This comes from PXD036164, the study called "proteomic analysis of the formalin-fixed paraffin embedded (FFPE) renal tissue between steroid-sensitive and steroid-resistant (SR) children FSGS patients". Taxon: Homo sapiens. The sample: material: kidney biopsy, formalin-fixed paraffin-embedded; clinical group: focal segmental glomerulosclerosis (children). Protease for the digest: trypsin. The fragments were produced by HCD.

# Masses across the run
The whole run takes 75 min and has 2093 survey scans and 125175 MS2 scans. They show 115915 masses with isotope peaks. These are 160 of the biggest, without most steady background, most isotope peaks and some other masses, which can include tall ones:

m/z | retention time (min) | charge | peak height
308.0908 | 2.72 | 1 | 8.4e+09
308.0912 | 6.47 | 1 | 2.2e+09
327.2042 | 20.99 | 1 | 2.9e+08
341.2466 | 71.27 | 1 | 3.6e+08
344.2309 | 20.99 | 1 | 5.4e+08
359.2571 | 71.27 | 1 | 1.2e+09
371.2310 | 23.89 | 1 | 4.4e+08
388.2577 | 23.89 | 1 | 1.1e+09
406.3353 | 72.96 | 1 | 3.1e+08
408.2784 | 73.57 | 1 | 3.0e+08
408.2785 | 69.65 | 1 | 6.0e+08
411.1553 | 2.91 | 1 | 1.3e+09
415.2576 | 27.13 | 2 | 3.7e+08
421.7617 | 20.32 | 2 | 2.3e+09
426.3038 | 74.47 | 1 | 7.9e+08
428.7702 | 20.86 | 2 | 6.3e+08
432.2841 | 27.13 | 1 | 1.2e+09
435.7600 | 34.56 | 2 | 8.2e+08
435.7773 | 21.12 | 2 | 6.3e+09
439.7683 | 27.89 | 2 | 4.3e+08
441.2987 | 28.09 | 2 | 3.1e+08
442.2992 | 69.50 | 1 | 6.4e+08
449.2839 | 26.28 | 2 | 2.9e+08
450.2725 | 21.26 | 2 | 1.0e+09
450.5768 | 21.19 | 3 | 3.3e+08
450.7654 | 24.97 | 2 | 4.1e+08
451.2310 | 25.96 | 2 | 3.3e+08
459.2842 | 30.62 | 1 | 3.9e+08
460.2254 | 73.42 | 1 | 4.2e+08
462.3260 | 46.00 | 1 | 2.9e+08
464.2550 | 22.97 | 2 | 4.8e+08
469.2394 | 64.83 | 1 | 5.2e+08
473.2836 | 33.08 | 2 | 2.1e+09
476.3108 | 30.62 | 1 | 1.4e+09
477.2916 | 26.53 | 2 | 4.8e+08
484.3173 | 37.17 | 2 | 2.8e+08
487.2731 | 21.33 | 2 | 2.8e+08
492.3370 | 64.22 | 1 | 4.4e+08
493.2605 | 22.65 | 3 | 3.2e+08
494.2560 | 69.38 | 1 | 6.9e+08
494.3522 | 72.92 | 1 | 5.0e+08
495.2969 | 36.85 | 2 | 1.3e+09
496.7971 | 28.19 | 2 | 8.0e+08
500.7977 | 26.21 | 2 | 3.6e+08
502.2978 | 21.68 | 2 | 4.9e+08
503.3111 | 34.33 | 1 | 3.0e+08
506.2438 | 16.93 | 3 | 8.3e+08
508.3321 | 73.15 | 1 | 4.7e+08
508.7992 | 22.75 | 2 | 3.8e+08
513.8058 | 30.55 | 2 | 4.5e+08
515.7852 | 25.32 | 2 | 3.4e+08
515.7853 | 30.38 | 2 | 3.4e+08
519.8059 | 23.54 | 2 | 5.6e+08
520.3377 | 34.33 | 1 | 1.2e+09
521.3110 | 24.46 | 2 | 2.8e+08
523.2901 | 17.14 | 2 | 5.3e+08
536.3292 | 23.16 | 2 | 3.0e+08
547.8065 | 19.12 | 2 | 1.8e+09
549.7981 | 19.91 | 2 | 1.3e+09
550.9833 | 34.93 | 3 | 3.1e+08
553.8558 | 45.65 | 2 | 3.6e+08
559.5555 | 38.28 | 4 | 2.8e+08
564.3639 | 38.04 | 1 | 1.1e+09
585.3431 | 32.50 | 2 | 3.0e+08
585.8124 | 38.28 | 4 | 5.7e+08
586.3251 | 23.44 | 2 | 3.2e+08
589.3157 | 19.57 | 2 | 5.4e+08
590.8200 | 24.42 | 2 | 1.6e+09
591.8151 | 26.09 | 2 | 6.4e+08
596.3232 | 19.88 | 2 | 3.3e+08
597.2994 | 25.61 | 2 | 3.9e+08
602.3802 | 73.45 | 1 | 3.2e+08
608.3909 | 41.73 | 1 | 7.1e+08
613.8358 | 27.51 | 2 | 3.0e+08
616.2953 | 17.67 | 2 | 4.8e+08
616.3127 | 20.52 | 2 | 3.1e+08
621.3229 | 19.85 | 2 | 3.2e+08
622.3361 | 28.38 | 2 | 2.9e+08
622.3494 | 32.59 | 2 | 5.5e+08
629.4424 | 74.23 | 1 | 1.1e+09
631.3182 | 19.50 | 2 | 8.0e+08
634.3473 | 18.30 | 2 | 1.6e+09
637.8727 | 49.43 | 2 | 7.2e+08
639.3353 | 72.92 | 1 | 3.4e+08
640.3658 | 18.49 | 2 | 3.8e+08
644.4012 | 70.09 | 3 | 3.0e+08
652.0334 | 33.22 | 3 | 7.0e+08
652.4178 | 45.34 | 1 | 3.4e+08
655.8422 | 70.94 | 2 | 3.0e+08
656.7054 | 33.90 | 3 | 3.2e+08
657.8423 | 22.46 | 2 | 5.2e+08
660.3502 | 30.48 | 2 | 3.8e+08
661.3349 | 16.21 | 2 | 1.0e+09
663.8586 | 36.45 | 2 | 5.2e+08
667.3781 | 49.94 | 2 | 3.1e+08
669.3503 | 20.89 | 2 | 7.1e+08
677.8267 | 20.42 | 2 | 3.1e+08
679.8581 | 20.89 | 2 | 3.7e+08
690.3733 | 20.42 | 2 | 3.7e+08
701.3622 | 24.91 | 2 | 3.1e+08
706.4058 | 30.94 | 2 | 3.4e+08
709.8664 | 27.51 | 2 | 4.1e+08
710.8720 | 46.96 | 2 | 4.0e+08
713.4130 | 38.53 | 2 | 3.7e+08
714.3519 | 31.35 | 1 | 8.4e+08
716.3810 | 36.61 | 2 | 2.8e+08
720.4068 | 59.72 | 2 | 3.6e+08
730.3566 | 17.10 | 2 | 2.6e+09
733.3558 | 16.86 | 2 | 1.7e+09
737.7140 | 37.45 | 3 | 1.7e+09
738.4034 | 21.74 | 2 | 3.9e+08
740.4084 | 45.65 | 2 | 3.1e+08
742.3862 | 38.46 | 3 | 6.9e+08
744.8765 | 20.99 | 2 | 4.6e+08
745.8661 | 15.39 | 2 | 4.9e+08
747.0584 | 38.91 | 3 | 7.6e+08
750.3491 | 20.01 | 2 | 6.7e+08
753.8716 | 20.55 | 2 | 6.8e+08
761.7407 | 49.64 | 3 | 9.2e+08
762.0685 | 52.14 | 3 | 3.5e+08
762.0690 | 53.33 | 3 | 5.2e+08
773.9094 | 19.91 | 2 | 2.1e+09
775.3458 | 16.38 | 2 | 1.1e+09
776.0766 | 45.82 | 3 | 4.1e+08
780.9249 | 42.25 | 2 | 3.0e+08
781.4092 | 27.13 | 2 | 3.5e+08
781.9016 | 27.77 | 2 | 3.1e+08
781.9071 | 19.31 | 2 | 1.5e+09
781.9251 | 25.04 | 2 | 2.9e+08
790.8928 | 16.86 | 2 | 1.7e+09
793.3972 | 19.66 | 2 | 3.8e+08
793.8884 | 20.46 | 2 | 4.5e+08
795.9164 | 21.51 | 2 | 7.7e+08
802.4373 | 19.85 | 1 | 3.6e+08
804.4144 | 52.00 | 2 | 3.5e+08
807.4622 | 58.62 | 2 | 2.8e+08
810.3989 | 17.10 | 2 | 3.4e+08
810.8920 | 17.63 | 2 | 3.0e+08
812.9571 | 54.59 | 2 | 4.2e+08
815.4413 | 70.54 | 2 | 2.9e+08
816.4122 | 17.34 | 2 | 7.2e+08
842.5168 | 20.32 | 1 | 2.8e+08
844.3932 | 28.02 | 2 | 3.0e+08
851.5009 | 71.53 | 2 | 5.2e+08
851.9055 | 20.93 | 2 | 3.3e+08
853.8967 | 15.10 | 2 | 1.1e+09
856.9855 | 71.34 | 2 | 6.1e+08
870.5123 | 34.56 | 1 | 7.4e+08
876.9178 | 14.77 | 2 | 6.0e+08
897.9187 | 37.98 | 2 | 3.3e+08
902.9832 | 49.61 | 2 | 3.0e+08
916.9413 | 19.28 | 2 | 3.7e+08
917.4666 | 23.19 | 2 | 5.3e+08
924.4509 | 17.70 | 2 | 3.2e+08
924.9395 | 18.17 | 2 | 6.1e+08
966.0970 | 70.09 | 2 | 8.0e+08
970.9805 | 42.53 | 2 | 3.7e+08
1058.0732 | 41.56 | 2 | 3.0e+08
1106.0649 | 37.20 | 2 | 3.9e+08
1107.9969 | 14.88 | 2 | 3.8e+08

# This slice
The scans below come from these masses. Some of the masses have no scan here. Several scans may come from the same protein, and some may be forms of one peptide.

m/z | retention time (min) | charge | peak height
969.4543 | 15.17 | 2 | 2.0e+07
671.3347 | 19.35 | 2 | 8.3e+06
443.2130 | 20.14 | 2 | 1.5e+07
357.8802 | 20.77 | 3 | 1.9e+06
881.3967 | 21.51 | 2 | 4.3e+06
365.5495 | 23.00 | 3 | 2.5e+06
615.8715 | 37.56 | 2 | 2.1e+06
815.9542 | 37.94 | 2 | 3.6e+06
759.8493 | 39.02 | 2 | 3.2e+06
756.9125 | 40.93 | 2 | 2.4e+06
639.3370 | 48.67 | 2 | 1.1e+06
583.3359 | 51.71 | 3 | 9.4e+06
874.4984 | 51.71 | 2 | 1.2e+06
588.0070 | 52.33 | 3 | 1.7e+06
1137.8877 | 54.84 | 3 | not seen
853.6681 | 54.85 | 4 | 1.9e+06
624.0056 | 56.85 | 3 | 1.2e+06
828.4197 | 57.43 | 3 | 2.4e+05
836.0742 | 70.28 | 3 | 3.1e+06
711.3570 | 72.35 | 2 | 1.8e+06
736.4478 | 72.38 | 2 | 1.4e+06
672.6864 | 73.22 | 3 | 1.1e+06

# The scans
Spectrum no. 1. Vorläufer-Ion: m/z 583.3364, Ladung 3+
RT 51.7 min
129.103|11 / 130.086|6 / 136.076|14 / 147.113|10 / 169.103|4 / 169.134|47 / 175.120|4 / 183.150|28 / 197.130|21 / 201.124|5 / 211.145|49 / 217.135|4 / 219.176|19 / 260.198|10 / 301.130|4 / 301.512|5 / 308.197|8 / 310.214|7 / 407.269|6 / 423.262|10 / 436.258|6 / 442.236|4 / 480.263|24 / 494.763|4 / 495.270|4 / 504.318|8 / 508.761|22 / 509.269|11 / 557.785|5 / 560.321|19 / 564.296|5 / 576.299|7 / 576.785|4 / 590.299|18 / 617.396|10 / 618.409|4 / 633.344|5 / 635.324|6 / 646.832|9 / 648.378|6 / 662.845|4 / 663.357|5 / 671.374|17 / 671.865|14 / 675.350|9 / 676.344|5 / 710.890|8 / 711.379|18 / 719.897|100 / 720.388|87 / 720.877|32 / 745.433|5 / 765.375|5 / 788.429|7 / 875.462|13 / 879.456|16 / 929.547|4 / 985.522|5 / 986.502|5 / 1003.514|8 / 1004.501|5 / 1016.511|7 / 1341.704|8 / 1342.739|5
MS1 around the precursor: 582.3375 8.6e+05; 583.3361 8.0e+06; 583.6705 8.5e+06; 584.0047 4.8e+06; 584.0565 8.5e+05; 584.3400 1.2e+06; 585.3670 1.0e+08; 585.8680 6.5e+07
Peptide candidates:
#1 LPVPPLQQSLDHYLK (0.99)
Source protein: Carnitine O-acetyltransferase (CRAT, P43155)
Fragment annotation: {"y(1)": 147.113, "y(2)": 260.198, "y(3)": 423.262, "y(4)": 560.321, "y(5)": 675.350, "y(6)": 788.429, "y(7)": 875.462, "y(8)": 1003.514, "y(11)": 1341.704, "y(11)++": 671.374, "y(12)++": 719.897, "y(12)+++": 480.263, "b(2)": 211.145, "b(3)": 310.214, "b(4)": 407.269, "b(5)": 504.318, "b(6)": 617.396, "b(12)++": 663.357, "y(1)-H2O": 129.103, "y(1)-NH3": 130.086, "y(8)-H2O": 985.522, "y(8)-NH3": 986.502, "y(9)-NH3++": 557.785, "y(11)-NH3++": 662.845, "y(12)-H2O++": 710.890, "y(12)-NH3++": 711.379, "a(2)": 183.150, "internal-PV-CO": 169.134, "internal-PV": 197.130, "internal-SL": 201.124, "internal-HY": 301.130, "internal-PPL": 308.197, "internal-PPLQ": 436.258, "imm Y": 136.076}

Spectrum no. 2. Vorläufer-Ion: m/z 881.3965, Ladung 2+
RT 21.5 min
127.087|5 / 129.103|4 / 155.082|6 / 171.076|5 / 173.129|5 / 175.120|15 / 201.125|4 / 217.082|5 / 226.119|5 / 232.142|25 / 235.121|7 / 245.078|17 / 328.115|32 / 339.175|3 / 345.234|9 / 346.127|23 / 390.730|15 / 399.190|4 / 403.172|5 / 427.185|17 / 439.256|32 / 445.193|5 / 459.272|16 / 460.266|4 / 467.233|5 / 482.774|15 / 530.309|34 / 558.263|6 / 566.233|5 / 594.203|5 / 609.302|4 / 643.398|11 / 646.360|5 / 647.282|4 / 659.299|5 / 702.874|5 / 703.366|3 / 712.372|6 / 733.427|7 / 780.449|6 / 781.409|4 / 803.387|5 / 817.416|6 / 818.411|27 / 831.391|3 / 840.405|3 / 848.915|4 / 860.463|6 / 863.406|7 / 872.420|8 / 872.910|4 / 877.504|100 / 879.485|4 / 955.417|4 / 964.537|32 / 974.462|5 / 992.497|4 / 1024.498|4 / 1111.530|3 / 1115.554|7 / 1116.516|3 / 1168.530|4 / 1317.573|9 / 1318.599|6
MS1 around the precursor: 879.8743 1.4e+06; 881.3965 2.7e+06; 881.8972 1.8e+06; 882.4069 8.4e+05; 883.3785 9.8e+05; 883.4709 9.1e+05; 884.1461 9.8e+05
Peptide candidates:
#1 DETVSDC(triox)SPHIANIGR (0.90)
Source protein: F-actin-capping protein subunit beta (CAPZB, P47756)
Fragment annotation: {"y(1)": 175.120, "y(2)": 232.142, "y(4)": 459.272, "y(5)": 530.309, "y(6)": 643.398, "y(7)": 780.449, "y(8)": 877.504, "y(8)++": 439.256, "y(9)": 964.537, "y(9)++": 482.774, "y(10)++": 558.263, "y(12)": 1317.573, "y(12)++": 659.299, "b(2)": 245.078, "b(3)": 346.127, "b(4)": 445.193, "b(3)-H2O": 328.115, "b(4)-H2O": 427.185, "a(2)": 217.082, "internal-TV-CO": 173.129, "internal-TV": 201.125, "internal-PH": 235.121}

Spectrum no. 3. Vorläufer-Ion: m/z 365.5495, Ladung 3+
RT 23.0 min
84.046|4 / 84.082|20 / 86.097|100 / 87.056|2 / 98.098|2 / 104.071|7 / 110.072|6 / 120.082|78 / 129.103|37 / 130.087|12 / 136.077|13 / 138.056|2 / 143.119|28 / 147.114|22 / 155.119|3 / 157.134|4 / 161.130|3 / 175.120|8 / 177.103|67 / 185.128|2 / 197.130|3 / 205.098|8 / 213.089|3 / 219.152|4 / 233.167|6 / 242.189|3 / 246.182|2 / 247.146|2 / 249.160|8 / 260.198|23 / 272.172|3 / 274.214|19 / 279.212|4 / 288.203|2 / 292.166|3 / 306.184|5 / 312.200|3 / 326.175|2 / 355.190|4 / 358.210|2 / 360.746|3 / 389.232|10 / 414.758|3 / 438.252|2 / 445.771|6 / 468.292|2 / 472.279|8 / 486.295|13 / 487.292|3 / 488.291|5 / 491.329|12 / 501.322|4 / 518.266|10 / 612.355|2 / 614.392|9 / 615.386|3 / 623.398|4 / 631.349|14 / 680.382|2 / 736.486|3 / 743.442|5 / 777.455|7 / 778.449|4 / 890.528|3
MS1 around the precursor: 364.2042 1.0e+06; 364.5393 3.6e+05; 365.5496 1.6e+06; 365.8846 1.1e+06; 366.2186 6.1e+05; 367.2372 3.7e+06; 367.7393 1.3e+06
Peptide candidates: no peptide assigned

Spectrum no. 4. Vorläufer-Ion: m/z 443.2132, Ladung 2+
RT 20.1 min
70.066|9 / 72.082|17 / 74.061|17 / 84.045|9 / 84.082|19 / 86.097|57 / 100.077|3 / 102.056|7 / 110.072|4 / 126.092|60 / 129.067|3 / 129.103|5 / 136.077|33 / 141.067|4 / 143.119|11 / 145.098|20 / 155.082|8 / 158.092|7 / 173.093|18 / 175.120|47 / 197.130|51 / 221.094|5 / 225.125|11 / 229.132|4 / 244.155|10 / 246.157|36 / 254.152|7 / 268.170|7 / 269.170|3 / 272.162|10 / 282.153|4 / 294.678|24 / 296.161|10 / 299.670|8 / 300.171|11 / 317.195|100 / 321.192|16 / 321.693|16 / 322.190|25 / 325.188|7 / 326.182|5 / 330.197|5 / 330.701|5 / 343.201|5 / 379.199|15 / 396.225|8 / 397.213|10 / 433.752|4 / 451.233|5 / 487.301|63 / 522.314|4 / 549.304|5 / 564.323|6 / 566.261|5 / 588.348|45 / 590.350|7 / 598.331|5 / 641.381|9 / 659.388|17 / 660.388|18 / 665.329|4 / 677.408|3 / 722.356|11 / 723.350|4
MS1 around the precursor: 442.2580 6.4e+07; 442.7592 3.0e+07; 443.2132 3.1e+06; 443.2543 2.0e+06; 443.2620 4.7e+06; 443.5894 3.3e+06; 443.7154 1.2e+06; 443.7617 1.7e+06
Peptide candidates:
#1 YGVEDFR (0.95)
Source protein: Amino acid transporter heavy chain SLC3A1 (SLC3A1, Q07837)
Fragment annotation: {"y(1)": 175.120, "y(2)": 322.190, "y(4)": 566.261, "y(5)": 665.329, "y(6)": 722.356, "b(2)": 221.094, "y(1)-NH3": 158.092, "imm V": 72.082, "imm E-H2O": 84.045, "imm E": 102.056, "imm Y": 136.077}

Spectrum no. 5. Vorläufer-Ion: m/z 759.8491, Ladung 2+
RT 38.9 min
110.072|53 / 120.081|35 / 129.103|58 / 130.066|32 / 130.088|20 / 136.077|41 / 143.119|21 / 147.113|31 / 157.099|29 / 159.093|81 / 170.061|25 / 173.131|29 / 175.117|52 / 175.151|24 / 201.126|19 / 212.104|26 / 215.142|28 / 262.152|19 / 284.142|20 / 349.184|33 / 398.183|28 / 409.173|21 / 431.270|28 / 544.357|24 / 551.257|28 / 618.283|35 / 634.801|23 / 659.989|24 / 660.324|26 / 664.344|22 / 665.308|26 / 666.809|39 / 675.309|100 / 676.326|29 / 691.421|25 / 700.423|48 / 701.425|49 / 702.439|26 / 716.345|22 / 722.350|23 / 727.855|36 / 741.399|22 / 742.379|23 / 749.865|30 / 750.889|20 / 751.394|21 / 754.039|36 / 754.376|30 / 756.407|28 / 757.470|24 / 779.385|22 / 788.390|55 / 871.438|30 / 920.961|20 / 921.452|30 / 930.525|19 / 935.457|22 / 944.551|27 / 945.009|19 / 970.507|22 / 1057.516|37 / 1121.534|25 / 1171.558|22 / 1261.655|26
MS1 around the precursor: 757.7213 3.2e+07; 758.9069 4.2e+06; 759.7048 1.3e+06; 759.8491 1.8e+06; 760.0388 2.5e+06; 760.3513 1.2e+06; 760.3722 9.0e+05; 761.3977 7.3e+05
Peptide candidates:
#1 WPNWM(ox)IGGPDSSR (0.99)
Source protein: Amino acid transporter heavy chain SLC3A1 (SLC3A1, Q07837)
Fragment annotation: {"y(1)": 175.117, "y(2)": 262.152, "y(3)": 349.184, "y(6)": 618.283, "y(7)": 675.309, "y(8)": 788.390, "y(12)++": 666.809, "b(2)": 284.142, "b(3)": 398.183, "y(10)-CH4SO": 1057.516, "y(11)-CH4SO": 1171.558, "internal-GGP": 212.104, "imm W": 159.093}

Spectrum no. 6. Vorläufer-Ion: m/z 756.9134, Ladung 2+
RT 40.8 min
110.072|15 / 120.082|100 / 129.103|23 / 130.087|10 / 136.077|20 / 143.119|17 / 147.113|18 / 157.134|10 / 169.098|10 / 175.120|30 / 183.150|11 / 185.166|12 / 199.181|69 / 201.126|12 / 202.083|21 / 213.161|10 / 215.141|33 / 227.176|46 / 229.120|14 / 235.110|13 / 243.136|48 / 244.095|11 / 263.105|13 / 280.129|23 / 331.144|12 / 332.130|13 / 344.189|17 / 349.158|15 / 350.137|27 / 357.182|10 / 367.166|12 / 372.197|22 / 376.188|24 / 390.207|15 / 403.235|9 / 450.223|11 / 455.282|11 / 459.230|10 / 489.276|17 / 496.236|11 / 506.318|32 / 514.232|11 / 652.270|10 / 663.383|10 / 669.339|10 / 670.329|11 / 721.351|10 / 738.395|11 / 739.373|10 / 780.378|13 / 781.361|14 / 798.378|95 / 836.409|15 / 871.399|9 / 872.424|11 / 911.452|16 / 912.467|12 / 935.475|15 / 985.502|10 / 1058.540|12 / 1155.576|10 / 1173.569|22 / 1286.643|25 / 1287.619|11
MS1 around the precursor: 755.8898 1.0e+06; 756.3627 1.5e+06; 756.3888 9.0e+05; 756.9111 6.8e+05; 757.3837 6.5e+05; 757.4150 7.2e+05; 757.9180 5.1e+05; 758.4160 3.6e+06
Peptide candidates:
#1 LIIDFIPNHTSDK (0.99)
Source protein: Amino acid transporter heavy chain SLC3A1 (SLC3A1, Q07837)
Fragment annotation: {"y(1)": 147.113, "y(4)": 450.223, "y(7)": 798.378, "y(8)": 911.452, "y(9)": 1058.540, "y(10)": 1173.569, "y(11)": 1286.643, "b(2)": 227.176, "b(4)": 455.282, "y(1)-H2O": 129.103, "y(1)-NH3": 130.087, "y(7)-H2O": 780.378, "y(7)-NH3": 781.361, "a(2)": 199.181, "internal-IDF": 376.188, "internal-IIDF": 489.276, "internal-PNHTSD": 652.270, "imm H": 110.072, "imm F": 120.082}

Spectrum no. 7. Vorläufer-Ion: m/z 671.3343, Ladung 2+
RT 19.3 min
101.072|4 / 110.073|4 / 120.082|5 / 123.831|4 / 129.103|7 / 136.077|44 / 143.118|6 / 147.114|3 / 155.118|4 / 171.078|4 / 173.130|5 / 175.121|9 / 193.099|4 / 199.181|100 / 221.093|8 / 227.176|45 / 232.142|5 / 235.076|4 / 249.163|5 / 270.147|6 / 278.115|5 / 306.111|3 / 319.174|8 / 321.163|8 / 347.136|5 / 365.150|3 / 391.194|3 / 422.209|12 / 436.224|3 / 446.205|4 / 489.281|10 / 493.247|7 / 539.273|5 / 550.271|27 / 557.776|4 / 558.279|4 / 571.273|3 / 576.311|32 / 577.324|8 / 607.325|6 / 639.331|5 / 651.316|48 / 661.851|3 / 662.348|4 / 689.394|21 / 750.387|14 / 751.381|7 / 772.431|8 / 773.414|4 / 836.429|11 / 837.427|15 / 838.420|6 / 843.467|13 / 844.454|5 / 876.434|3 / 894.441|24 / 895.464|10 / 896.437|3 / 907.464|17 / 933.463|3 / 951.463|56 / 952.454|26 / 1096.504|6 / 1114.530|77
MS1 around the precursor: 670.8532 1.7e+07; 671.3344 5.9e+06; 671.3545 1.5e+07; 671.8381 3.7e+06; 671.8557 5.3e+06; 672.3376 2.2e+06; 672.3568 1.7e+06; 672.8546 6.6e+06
Peptide candidates:
#1 LSSM(ox)AM(ox)ISGLSGR (0.99)
Source protein: Myosin light chain kinase, smooth muscle (MYLK, Q15746)
Fragment annotation: {"y(1)": 175.121, "y(2)": 232.142, "y(3)": 319.174, "y(5)": 489.281, "y(6)": 576.311, "y(7)": 689.394, "y(8)": 836.429, "y(9)": 907.464, "y(11)++": 571.273, "y(8)-CH4SO": 772.431, "y(9)-CH4SO": 843.467, "y(11)-CH4SO++": 539.273, "b(3)-H2O": 270.147, "a(2)": 173.130, "precursor-CH4SO++": 639.331}

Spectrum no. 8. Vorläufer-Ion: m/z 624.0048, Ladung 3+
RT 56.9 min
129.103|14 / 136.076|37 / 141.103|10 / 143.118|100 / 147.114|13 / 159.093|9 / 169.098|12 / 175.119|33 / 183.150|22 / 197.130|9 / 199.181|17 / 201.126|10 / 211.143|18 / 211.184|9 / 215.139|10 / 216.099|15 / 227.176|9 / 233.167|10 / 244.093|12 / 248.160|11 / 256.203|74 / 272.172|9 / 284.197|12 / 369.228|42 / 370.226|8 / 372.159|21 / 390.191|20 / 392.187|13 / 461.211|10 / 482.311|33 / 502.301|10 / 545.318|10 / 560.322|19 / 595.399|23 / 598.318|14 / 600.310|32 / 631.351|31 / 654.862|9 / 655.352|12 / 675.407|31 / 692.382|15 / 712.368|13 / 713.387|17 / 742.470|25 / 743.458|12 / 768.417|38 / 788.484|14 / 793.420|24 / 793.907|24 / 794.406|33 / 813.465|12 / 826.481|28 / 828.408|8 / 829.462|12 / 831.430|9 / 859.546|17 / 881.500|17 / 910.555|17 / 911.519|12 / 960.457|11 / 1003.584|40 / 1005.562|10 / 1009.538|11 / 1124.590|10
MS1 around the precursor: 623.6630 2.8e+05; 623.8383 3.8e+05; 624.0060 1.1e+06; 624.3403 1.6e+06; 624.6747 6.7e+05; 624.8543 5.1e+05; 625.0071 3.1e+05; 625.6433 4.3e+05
Peptide candidates:
#1 VDSM(ox)PLTEAPAFILPPR (0.90)
Source protein: Myosin light chain kinase, smooth muscle (MYLK, Q15746)
Fragment annotation: {"y(1)": 175.119, "y(2)": 272.172, "y(3)": 369.228, "y(4)": 482.311, "y(5)": 595.399, "y(6)": 742.470, "y(8)": 910.555, "b(9)": 960.457}

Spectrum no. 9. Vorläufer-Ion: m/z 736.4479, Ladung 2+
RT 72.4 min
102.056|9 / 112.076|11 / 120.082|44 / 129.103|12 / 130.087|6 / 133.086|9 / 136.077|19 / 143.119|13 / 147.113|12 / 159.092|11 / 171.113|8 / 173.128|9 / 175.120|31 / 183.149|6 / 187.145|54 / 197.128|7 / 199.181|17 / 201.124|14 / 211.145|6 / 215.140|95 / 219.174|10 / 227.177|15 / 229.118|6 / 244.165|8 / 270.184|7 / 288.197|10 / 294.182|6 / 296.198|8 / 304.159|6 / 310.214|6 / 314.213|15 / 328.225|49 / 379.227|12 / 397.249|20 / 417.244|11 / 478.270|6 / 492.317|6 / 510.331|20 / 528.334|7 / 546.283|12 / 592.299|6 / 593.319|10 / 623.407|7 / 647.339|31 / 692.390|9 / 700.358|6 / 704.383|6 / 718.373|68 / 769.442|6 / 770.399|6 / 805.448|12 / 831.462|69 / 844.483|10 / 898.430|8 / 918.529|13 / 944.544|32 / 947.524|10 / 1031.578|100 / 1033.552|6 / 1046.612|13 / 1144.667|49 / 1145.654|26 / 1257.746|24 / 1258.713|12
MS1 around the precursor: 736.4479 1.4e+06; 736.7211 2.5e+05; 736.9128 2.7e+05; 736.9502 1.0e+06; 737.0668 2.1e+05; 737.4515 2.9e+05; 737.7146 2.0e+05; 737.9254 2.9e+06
Peptide candidates:
#1 TLLLSLLATEIER (0.99)
Source protein: Phosphatidylinositol 4-kinase alpha (PI4KA, P42356)
Fragment annotation: {"y(1)": 175.120, "y(2)": 304.159, "y(3)": 417.244, "y(4)": 546.283, "y(5)": 647.339, "y(6)": 718.373, "y(7)": 831.462, "y(8)": 944.544, "y(9)": 1031.578, "y(10)": 1144.667, "y(11)": 1257.746, "b(2)": 215.140, "b(3)": 328.225, "b(5)": 528.334, "y(6)-H2O": 700.358, "b(2)-H2O": 197.128, "b(3)-H2O": 310.214, "b(5)-H2O": 510.331, "b(6)-H2O": 623.407, "a(2)": 187.145, "internal-LS-CO": 173.128, "internal-LL-CO": 199.181, "internal-LS": 201.124, "internal-LL": 227.177, "imm E": 102.056}

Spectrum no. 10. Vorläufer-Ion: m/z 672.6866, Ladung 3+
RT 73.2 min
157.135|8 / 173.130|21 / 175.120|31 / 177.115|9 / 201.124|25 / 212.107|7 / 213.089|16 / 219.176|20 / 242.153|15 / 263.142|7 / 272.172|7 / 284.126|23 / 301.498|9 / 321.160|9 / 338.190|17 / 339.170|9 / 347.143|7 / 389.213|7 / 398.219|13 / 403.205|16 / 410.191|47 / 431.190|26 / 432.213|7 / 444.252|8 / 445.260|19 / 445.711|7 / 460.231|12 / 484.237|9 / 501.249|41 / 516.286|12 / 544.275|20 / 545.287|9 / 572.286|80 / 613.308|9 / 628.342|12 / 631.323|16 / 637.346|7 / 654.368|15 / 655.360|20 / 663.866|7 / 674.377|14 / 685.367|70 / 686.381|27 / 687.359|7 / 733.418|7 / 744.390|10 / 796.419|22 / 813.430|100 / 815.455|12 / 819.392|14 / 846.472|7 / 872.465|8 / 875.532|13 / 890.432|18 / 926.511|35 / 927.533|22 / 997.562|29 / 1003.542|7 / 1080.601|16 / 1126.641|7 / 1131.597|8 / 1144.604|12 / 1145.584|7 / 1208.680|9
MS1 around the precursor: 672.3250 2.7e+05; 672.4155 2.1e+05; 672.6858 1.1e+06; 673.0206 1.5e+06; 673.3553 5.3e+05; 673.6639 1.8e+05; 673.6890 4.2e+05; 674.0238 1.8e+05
Peptide candidates:
#1 LSPDAFIQM(ox)ALQLAYYR (0.99)
Source protein: Carnitine O-acetyltransferase (CRAT, P43155)
Fragment annotation: {"y(1)": 175.120, "y(2)": 338.190, "y(3)": 501.249, "y(4)": 572.286, "y(5)": 685.367, "y(6)": 813.430, "y(7)": 926.511, "y(8)": 997.562, "y(9)": 1144.604, "b(2)": 201.124, "b(5)": 484.237, "b(6)": 631.323, "b(7)": 744.390, "b(8)": 872.465, "y(2)-NH3": 321.160, "y(6)-NH3": 796.419, "b(6)-H2O": 613.308, "a(2)": 173.130, "internal-PD": 213.089, "internal-IQ": 242.153, "internal-PDA": 284.126, "internal-QM(ox)A": 347.143}

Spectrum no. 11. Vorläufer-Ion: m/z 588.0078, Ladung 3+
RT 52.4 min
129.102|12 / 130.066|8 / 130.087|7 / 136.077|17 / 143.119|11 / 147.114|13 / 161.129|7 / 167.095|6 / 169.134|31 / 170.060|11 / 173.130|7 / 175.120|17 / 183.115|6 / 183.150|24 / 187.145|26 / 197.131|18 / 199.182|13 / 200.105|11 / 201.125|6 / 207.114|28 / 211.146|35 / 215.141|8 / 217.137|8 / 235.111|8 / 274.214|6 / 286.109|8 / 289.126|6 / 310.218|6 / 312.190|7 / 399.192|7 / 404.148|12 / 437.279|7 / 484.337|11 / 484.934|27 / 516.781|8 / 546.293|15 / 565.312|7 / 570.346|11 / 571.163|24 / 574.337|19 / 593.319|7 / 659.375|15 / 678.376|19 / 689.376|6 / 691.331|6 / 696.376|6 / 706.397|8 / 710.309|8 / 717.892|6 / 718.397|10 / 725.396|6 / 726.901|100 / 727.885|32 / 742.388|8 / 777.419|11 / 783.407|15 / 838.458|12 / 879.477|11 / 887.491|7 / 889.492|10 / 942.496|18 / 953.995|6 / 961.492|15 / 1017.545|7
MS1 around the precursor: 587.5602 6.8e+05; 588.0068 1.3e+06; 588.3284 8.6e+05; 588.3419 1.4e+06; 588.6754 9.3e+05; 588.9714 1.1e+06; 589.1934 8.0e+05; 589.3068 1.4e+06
Peptide candidates: none found

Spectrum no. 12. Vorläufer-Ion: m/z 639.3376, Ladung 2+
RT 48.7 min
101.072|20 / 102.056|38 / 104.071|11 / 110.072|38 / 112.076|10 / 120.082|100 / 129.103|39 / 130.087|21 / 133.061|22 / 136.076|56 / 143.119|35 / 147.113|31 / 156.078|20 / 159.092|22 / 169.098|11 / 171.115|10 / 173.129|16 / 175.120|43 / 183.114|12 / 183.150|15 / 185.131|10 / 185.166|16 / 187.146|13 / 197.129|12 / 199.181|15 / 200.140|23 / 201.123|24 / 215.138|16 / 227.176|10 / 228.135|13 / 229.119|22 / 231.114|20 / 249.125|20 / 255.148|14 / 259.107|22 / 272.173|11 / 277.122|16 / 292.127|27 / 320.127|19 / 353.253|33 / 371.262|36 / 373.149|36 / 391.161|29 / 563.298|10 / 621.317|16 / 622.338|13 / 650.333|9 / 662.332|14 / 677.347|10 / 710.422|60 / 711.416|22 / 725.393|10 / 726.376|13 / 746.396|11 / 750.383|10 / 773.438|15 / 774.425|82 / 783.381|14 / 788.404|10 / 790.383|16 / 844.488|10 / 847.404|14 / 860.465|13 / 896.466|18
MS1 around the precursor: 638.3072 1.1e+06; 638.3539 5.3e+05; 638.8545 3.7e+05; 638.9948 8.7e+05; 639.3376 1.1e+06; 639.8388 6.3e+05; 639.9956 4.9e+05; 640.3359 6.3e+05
Peptide candidates:
#1 EFNIPLEM(ox)LR (0.90)
Source protein: Phosphatidylinositol 4-kinase alpha (PI4KA, P42356)
Fragment annotation: {"y(1)": 175.120, "y(6)": 774.425, "b(2)": 277.122, "b(3)": 391.161, "y(6)-CH4SO": 710.422, "b(2)-H2O": 259.107, "b(3)-H2O": 373.149, "a(1)": 102.056, "a(2)": 249.125, "imm F": 120.082}

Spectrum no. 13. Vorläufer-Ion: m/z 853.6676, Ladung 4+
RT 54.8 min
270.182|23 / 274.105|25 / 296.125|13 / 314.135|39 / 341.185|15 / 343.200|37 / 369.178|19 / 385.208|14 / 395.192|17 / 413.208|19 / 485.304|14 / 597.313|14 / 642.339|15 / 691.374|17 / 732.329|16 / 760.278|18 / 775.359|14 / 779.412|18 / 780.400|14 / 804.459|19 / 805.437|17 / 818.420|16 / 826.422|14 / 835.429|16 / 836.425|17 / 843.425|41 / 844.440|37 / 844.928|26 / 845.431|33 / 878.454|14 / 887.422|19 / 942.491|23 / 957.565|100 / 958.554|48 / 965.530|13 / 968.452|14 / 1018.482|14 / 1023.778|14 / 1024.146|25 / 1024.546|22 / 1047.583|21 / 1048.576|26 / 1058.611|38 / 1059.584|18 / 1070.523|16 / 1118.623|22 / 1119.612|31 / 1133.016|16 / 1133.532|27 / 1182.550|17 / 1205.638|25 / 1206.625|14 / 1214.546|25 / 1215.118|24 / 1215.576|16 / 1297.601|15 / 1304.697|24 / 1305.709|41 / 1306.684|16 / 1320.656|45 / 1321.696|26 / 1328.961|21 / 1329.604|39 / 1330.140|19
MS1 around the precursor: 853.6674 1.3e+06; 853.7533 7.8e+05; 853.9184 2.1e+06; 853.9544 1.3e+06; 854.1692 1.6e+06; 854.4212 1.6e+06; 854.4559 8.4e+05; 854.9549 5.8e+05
Peptide candidates:
#1 TQIPDTVTQYSELYHDFTTTQVGM(ox)HDIVR (0.90)
Source protein: Amino acid transporter heavy chain SLC3A1 (SLC3A1, Q07837)
Fragment annotation: {"y(7)": 843.425, "y(8)": 942.491, "y(9)": 1070.523, "y(16)++": 968.452, "y(19)++": 1133.016, "y(20)++": 1214.546, "b(3)": 343.200, "y(7)-CH4SO": 779.412, "y(7)-H2O++": 413.208}

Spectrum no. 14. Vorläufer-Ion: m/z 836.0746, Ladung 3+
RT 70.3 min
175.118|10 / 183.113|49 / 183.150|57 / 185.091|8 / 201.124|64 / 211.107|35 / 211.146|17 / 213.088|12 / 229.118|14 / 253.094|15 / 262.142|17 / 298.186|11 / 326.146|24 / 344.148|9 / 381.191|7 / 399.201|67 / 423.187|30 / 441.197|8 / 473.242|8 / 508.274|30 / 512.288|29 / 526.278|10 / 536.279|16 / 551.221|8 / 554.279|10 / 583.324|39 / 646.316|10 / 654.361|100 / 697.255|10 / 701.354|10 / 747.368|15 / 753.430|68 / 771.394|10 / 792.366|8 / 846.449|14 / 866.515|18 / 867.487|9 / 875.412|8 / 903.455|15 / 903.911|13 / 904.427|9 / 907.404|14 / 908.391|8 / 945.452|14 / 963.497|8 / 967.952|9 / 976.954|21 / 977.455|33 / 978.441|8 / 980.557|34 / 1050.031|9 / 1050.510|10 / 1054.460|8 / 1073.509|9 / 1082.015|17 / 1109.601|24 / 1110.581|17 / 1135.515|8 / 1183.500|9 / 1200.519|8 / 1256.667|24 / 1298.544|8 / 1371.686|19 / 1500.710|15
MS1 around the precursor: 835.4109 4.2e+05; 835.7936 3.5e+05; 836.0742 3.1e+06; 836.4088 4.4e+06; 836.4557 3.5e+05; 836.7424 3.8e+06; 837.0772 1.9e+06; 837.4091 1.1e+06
Peptide candidates:
#1 EVDPIFGTM(ox)EDFENLVAAIHDK (0.99)
Source protein: Amino acid transporter heavy chain SLC3A1 (SLC3A1, Q07837)
Fragment annotation: {"y(2)": 262.142, "y(3)": 399.201, "y(4)": 512.288, "y(5)": 583.324, "y(6)": 654.361, "y(7)": 753.430, "y(8)": 866.515, "y(9)": 980.557, "y(10)": 1109.601, "y(11)": 1256.667, "y(12)": 1371.686, "y(13)": 1500.710, "y(17)++": 976.954, "y(19)++": 1082.015, "b(2)": 229.118, "b(3)": 344.148, "b(4)": 441.197, "b(5)": 554.279, "b(6)": 701.354, "b(10)": 1135.515, "y(3)-H2O": 381.191, "y(17)-H2O++": 967.952, "y(19)-CH4SO++": 1050.031, "y(19)-NH3++": 1073.509, "b(2)-H2O": 211.107, "b(4)-H2O": 423.187, "b(5)-H2O": 536.279, "a(2)": 201.124, "internal-PI-CO": 183.150, "internal-DP-CO": 185.091, "internal-PI": 211.146, "internal-DP": 213.088, "internal-HD": 253.094, "internal-DPIF": 473.242, "y(17)++ isotope": 977.455}

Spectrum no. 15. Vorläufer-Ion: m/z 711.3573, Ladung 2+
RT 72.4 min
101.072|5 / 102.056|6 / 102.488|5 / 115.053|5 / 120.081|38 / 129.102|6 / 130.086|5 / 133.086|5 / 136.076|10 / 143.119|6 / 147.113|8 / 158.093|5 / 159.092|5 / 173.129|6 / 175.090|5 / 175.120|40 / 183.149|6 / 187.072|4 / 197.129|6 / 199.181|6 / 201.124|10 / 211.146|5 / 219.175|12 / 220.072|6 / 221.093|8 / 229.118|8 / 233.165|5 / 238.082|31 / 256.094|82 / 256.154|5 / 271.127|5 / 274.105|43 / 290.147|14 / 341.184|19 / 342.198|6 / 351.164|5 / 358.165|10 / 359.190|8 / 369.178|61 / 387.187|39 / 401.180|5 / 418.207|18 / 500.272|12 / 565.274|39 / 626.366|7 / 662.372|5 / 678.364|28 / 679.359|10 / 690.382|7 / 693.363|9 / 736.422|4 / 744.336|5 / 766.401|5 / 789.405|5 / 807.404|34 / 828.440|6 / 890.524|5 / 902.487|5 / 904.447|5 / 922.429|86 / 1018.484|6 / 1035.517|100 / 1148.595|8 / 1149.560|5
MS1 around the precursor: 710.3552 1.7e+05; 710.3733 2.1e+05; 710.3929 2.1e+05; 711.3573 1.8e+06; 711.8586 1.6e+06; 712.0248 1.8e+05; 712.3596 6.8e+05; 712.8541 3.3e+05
Peptide candidates:
#1 (fo)-ASSIIDELFQDR (0.90)
Source protein: Clusterin (CLU, P10909)
Fragment annotation: {"y(1)": 175.120, "y(2)": 290.147, "y(3)": 418.207, "y(4)": 565.274, "y(5)": 678.364, "y(6)": 807.404, "y(7)": 922.429, "y(8)": 1035.517, "y(9)": 1148.595, "b(2)": 187.072, "b(3)": 274.105, "b(4)": 387.187, "b(5)": 500.272, "b(7)": 744.336, "y(1)-NH3": 158.093, "y(3)-NH3": 401.180, "y(8)-NH3": 1018.484, "b(3)-H2O": 256.094, "b(4)-H2O": 369.178, "internal-SI-CO": 173.129, "internal-SI": 201.124, "internal-ID": 229.118, "internal-IDE": 358.165, "imm Q": 101.072, "imm E": 102.056, "imm F": 120.081}

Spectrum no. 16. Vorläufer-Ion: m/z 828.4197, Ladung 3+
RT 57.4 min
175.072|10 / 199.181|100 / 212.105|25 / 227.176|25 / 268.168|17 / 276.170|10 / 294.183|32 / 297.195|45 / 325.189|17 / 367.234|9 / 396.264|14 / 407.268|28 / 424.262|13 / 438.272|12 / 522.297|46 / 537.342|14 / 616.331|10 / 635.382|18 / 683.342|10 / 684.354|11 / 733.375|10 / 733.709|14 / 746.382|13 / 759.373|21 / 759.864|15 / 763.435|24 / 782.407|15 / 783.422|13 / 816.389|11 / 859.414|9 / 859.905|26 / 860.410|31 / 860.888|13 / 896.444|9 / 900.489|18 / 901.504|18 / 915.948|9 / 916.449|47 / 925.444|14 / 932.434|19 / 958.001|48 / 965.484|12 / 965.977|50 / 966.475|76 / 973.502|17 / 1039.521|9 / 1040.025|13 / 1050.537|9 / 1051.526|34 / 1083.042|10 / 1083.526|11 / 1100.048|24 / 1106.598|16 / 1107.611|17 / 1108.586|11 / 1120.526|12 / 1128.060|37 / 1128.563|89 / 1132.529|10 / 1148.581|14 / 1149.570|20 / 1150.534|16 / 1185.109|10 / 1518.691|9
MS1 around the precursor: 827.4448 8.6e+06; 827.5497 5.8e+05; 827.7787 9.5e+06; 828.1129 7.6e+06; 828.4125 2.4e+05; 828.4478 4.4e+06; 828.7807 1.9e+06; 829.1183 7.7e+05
Peptide candidates: unknown

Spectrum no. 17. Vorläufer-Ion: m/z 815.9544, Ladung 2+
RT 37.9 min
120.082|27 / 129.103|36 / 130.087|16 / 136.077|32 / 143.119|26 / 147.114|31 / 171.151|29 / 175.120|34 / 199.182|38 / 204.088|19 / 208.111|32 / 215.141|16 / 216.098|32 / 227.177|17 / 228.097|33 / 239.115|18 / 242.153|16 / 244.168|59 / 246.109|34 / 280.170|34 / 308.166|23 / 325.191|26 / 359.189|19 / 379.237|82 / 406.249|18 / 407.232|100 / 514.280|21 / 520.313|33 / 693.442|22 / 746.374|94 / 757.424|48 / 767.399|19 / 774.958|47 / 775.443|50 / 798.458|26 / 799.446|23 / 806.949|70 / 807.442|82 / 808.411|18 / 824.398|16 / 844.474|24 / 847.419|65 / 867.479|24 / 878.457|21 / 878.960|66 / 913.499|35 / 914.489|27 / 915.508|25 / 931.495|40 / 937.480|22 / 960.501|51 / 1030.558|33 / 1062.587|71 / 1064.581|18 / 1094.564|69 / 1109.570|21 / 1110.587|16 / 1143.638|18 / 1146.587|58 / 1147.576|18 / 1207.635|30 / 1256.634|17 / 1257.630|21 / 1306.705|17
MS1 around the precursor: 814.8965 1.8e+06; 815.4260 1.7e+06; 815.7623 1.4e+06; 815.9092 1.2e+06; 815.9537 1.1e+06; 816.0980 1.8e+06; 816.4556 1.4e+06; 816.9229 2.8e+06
Peptide candidates:
#1 QPVVIYSSPGVM(ox)LPK (0.99)
Source protein: Carnitine O-acetyltransferase (CRAT, P43155)
Fragment annotation: {"y(1)": 147.114, "y(2)": 244.168, "y(7)": 757.424, "y(8)": 844.474, "y(9)": 931.495, "y(10)": 1094.564, "y(11)": 1207.635, "y(12)": 1306.705, "b(3)": 325.191, "y(1)-H2O": 129.103, "y(1)-NH3": 130.087, "y(9)-H2O": 913.499, "y(9)-NH3": 914.489, "y(10)-CH4SO": 1030.558, "b(2)-H2O": 208.111, "b(3)-NH3": 308.166, "b(4)-H2O": 406.249, "b(4)-NH3": 407.232, "b(5)-NH3": 520.313, "b(11)-NH3": 1110.587, "b(12)-H2O": 1256.634, "b(12)-NH3": 1257.630, "precursor-H2O++": 806.949, "precursor-NH3++": 807.442, "imm Y": 136.077}
Likely interfering peptide: SSALQWLTPEQTSGK, charge 2, m/z 816.92; its peaks: b(3) 246.109, y(7) 746.374, y(8) 847.419, y(9) 960.501, y(10) 1146.587

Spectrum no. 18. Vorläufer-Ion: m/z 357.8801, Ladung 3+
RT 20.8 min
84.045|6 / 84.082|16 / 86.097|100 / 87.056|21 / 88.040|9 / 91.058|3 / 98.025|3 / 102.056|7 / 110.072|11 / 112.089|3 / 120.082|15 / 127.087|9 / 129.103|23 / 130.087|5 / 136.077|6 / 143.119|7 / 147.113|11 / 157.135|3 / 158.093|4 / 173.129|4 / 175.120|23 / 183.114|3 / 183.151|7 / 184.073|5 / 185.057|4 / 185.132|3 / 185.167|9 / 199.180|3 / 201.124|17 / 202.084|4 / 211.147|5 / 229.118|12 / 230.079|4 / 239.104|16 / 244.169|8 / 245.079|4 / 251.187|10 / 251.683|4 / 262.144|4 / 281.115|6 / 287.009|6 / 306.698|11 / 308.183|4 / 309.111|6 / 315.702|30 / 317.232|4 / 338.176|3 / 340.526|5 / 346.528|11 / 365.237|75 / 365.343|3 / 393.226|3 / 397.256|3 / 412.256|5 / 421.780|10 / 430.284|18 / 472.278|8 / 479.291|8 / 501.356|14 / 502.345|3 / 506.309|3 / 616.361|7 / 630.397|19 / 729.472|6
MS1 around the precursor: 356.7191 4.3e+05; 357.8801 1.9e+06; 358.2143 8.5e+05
Peptide candidates:
#1 NDLVEALK(me)R (0.90)
Source protein: F-actin-capping protein subunit beta (CAPZB, P47756)
Fragment annotation: {"y(1)": 175.120, "y(2)": 317.232, "y(4)": 501.356, "y(5)": 630.397, "y(5)++": 315.702, "y(6)": 729.472, "y(6)++": 365.237, "y(7)++": 421.780, "y(8)++": 479.291, "b(2)": 230.079, "y(1)-NH3": 158.093, "y(5)-H2O++": 306.698, "a(1)": 87.056, "a(2)": 202.084, "internal-DL-CO": 201.124, "internal-DL": 229.118, "imm E-H2O": 84.045, "imm L/I": 86.097, "imm D": 88.040, "imm E": 102.056, "imm R-NH3": 112.089}

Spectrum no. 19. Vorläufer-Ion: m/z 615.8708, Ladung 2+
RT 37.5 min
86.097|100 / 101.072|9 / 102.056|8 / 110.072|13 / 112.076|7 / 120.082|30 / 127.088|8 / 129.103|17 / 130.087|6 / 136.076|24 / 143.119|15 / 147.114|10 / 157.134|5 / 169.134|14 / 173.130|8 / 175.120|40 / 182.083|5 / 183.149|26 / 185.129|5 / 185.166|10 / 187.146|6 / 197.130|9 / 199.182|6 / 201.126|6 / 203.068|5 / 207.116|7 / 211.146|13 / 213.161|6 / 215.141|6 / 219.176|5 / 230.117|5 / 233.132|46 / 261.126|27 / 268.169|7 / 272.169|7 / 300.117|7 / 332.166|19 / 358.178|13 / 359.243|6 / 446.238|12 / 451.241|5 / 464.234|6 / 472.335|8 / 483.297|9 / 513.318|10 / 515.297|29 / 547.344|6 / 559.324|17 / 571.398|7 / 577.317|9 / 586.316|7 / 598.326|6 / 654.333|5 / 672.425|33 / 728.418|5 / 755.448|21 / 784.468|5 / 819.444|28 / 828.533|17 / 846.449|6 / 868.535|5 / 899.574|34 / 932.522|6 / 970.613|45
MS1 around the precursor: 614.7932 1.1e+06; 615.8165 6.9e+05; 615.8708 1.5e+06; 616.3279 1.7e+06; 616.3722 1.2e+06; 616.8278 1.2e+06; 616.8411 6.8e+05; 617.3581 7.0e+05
Peptide candidates:
#1 M(ox)LAAK(fo)TVLAIR (0.85)
#2 other (0.15)
Source protein: Nucleolar protein 58 (NOP58, Q9Y2X3)
Fragment annotation: {"y(1)": 175.120, "y(3)": 359.243, "y(5)": 571.398, "y(7)": 828.533, "y(8)": 899.574, "y(9)": 970.613, "b(2)": 261.126, "b(3)": 332.166, "b(2)-CH4SO": 197.130, "b(3)-CH4SO": 268.169, "a(2)": 233.132, "imm L/I": 86.097}

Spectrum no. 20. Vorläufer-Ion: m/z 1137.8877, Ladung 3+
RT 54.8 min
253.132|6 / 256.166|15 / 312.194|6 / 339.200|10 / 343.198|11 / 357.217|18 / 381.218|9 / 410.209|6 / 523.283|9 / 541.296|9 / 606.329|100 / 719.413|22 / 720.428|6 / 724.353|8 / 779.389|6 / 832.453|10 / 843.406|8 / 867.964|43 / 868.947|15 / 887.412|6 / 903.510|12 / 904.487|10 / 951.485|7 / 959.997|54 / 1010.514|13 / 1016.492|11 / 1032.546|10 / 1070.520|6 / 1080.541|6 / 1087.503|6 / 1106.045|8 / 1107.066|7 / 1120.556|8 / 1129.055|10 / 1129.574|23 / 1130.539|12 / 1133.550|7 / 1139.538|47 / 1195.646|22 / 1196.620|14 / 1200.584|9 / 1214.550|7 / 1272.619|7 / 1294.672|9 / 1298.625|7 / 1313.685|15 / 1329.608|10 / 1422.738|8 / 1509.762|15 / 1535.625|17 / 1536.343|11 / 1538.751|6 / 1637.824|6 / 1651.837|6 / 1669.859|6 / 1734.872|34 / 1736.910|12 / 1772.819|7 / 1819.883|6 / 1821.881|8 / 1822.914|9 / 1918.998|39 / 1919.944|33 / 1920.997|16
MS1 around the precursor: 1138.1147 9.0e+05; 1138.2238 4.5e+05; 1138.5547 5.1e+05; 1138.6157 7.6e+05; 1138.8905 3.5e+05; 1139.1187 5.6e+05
Same neutral mass as scan 13, at another charge and at about the same time. Recurring here: that scan's b(3), y(7), y(9) and y(20)++.
Peptide candidates:
#1 TQIPDTVTQYSELYHDFTTTQVGM(ox)HDIVR (0.60)
#2 other (0.40)
Source protein: Amino acid transporter heavy chain SLC3A1 (SLC3A1, Q07837), if the peptide is right
Fragment annotation: {"y(7)": 843.406, "y(9)": 1070.520, "y(11)": 1272.619, "y(15)": 1772.819, "y(20)++": 1214.550, "b(3)": 343.198, "b(10)-NH3": 1130.539}

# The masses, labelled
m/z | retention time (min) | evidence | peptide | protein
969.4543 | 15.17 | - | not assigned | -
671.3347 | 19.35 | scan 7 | LSSM(ox)AM(ox)ISGLSGR | MYLK
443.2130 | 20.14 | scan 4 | YGVEDFR | SLC3A1
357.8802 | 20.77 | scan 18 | NDLVEALK(me)R | CAPZB
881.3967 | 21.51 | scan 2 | DETVSDC(triox)SPHIANIGR | CAPZB
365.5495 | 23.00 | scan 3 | not assigned | -
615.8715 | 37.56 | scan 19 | M(ox)LAAK(fo)TVLAIR | NOP58
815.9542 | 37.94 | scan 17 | QPVVIYSSPGVM(ox)LPK | CRAT
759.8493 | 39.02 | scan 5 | WPNWM(ox)IGGPDSSR | SLC3A1
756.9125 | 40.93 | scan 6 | LIIDFIPNHTSDK | SLC3A1
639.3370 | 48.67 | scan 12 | EFNIPLEM(ox)LR | PI4KA
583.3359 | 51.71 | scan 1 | LPVPPLQQSLDHYLK | CRAT
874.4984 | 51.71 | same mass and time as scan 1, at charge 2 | LPVPPLQQSLDHYLK | CRAT
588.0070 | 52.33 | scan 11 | not assigned | -
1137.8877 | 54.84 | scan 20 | TQIPDTVTQYSELYHDFTTTQVGM(ox)HDIVR (uncertain) | SLC3A1, if the peptide is right
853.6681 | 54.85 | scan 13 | TQIPDTVTQYSELYHDFTTTQVGM(ox)HDIVR | SLC3A1
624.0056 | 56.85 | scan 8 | VDSM(ox)PLTEAPAFILPPR | MYLK
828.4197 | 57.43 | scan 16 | not assigned | -
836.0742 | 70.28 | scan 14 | EVDPIFGTM(ox)EDFENLVAAIHDK | SLC3A1
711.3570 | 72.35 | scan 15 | (fo)-ASSIIDELFQDR | CLU
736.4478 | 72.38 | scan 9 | TLLLSLLATEIER | PI4KA
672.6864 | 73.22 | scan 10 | LSPDAFIQM(ox)ALQLAYYR | CRAT

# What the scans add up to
- Scans 1, 10 and 17: 3 peptides of Carnitine O-acetyltransferase (CRAT, P43155). These scans cover residues 38-52, 112-126 and 427-443 of its 626 residues.
- Scans 2 and 18: 2 peptides of F-actin-capping protein subunit beta (CAPZB, P47756). These scans cover residues 200-215 and 260-268 of its 272 residues.
- Scans 4, 5, 6, 13 and 14: 5 peptides of Amino acid transporter heavy chain SLC3A1 (SLC3A1, Q07837). These scans cover residues 175-203, 207-219, 334-362 and 440-452 of its 685 residues. Scan 20 may belong here too.
- Scans 7 and 8: 2 peptides of Myosin light chain kinase, smooth muscle (MYLK, Q15746). These scans cover residues 24-40 and 1758-1770 of its 1914 residues.
- Scans 9 and 12: 2 peptides of Phosphatidylinositol 4-kinase alpha (PI4KA, P42356). These scans cover residues 321-330 and 1490-1502 of its 2102 residues.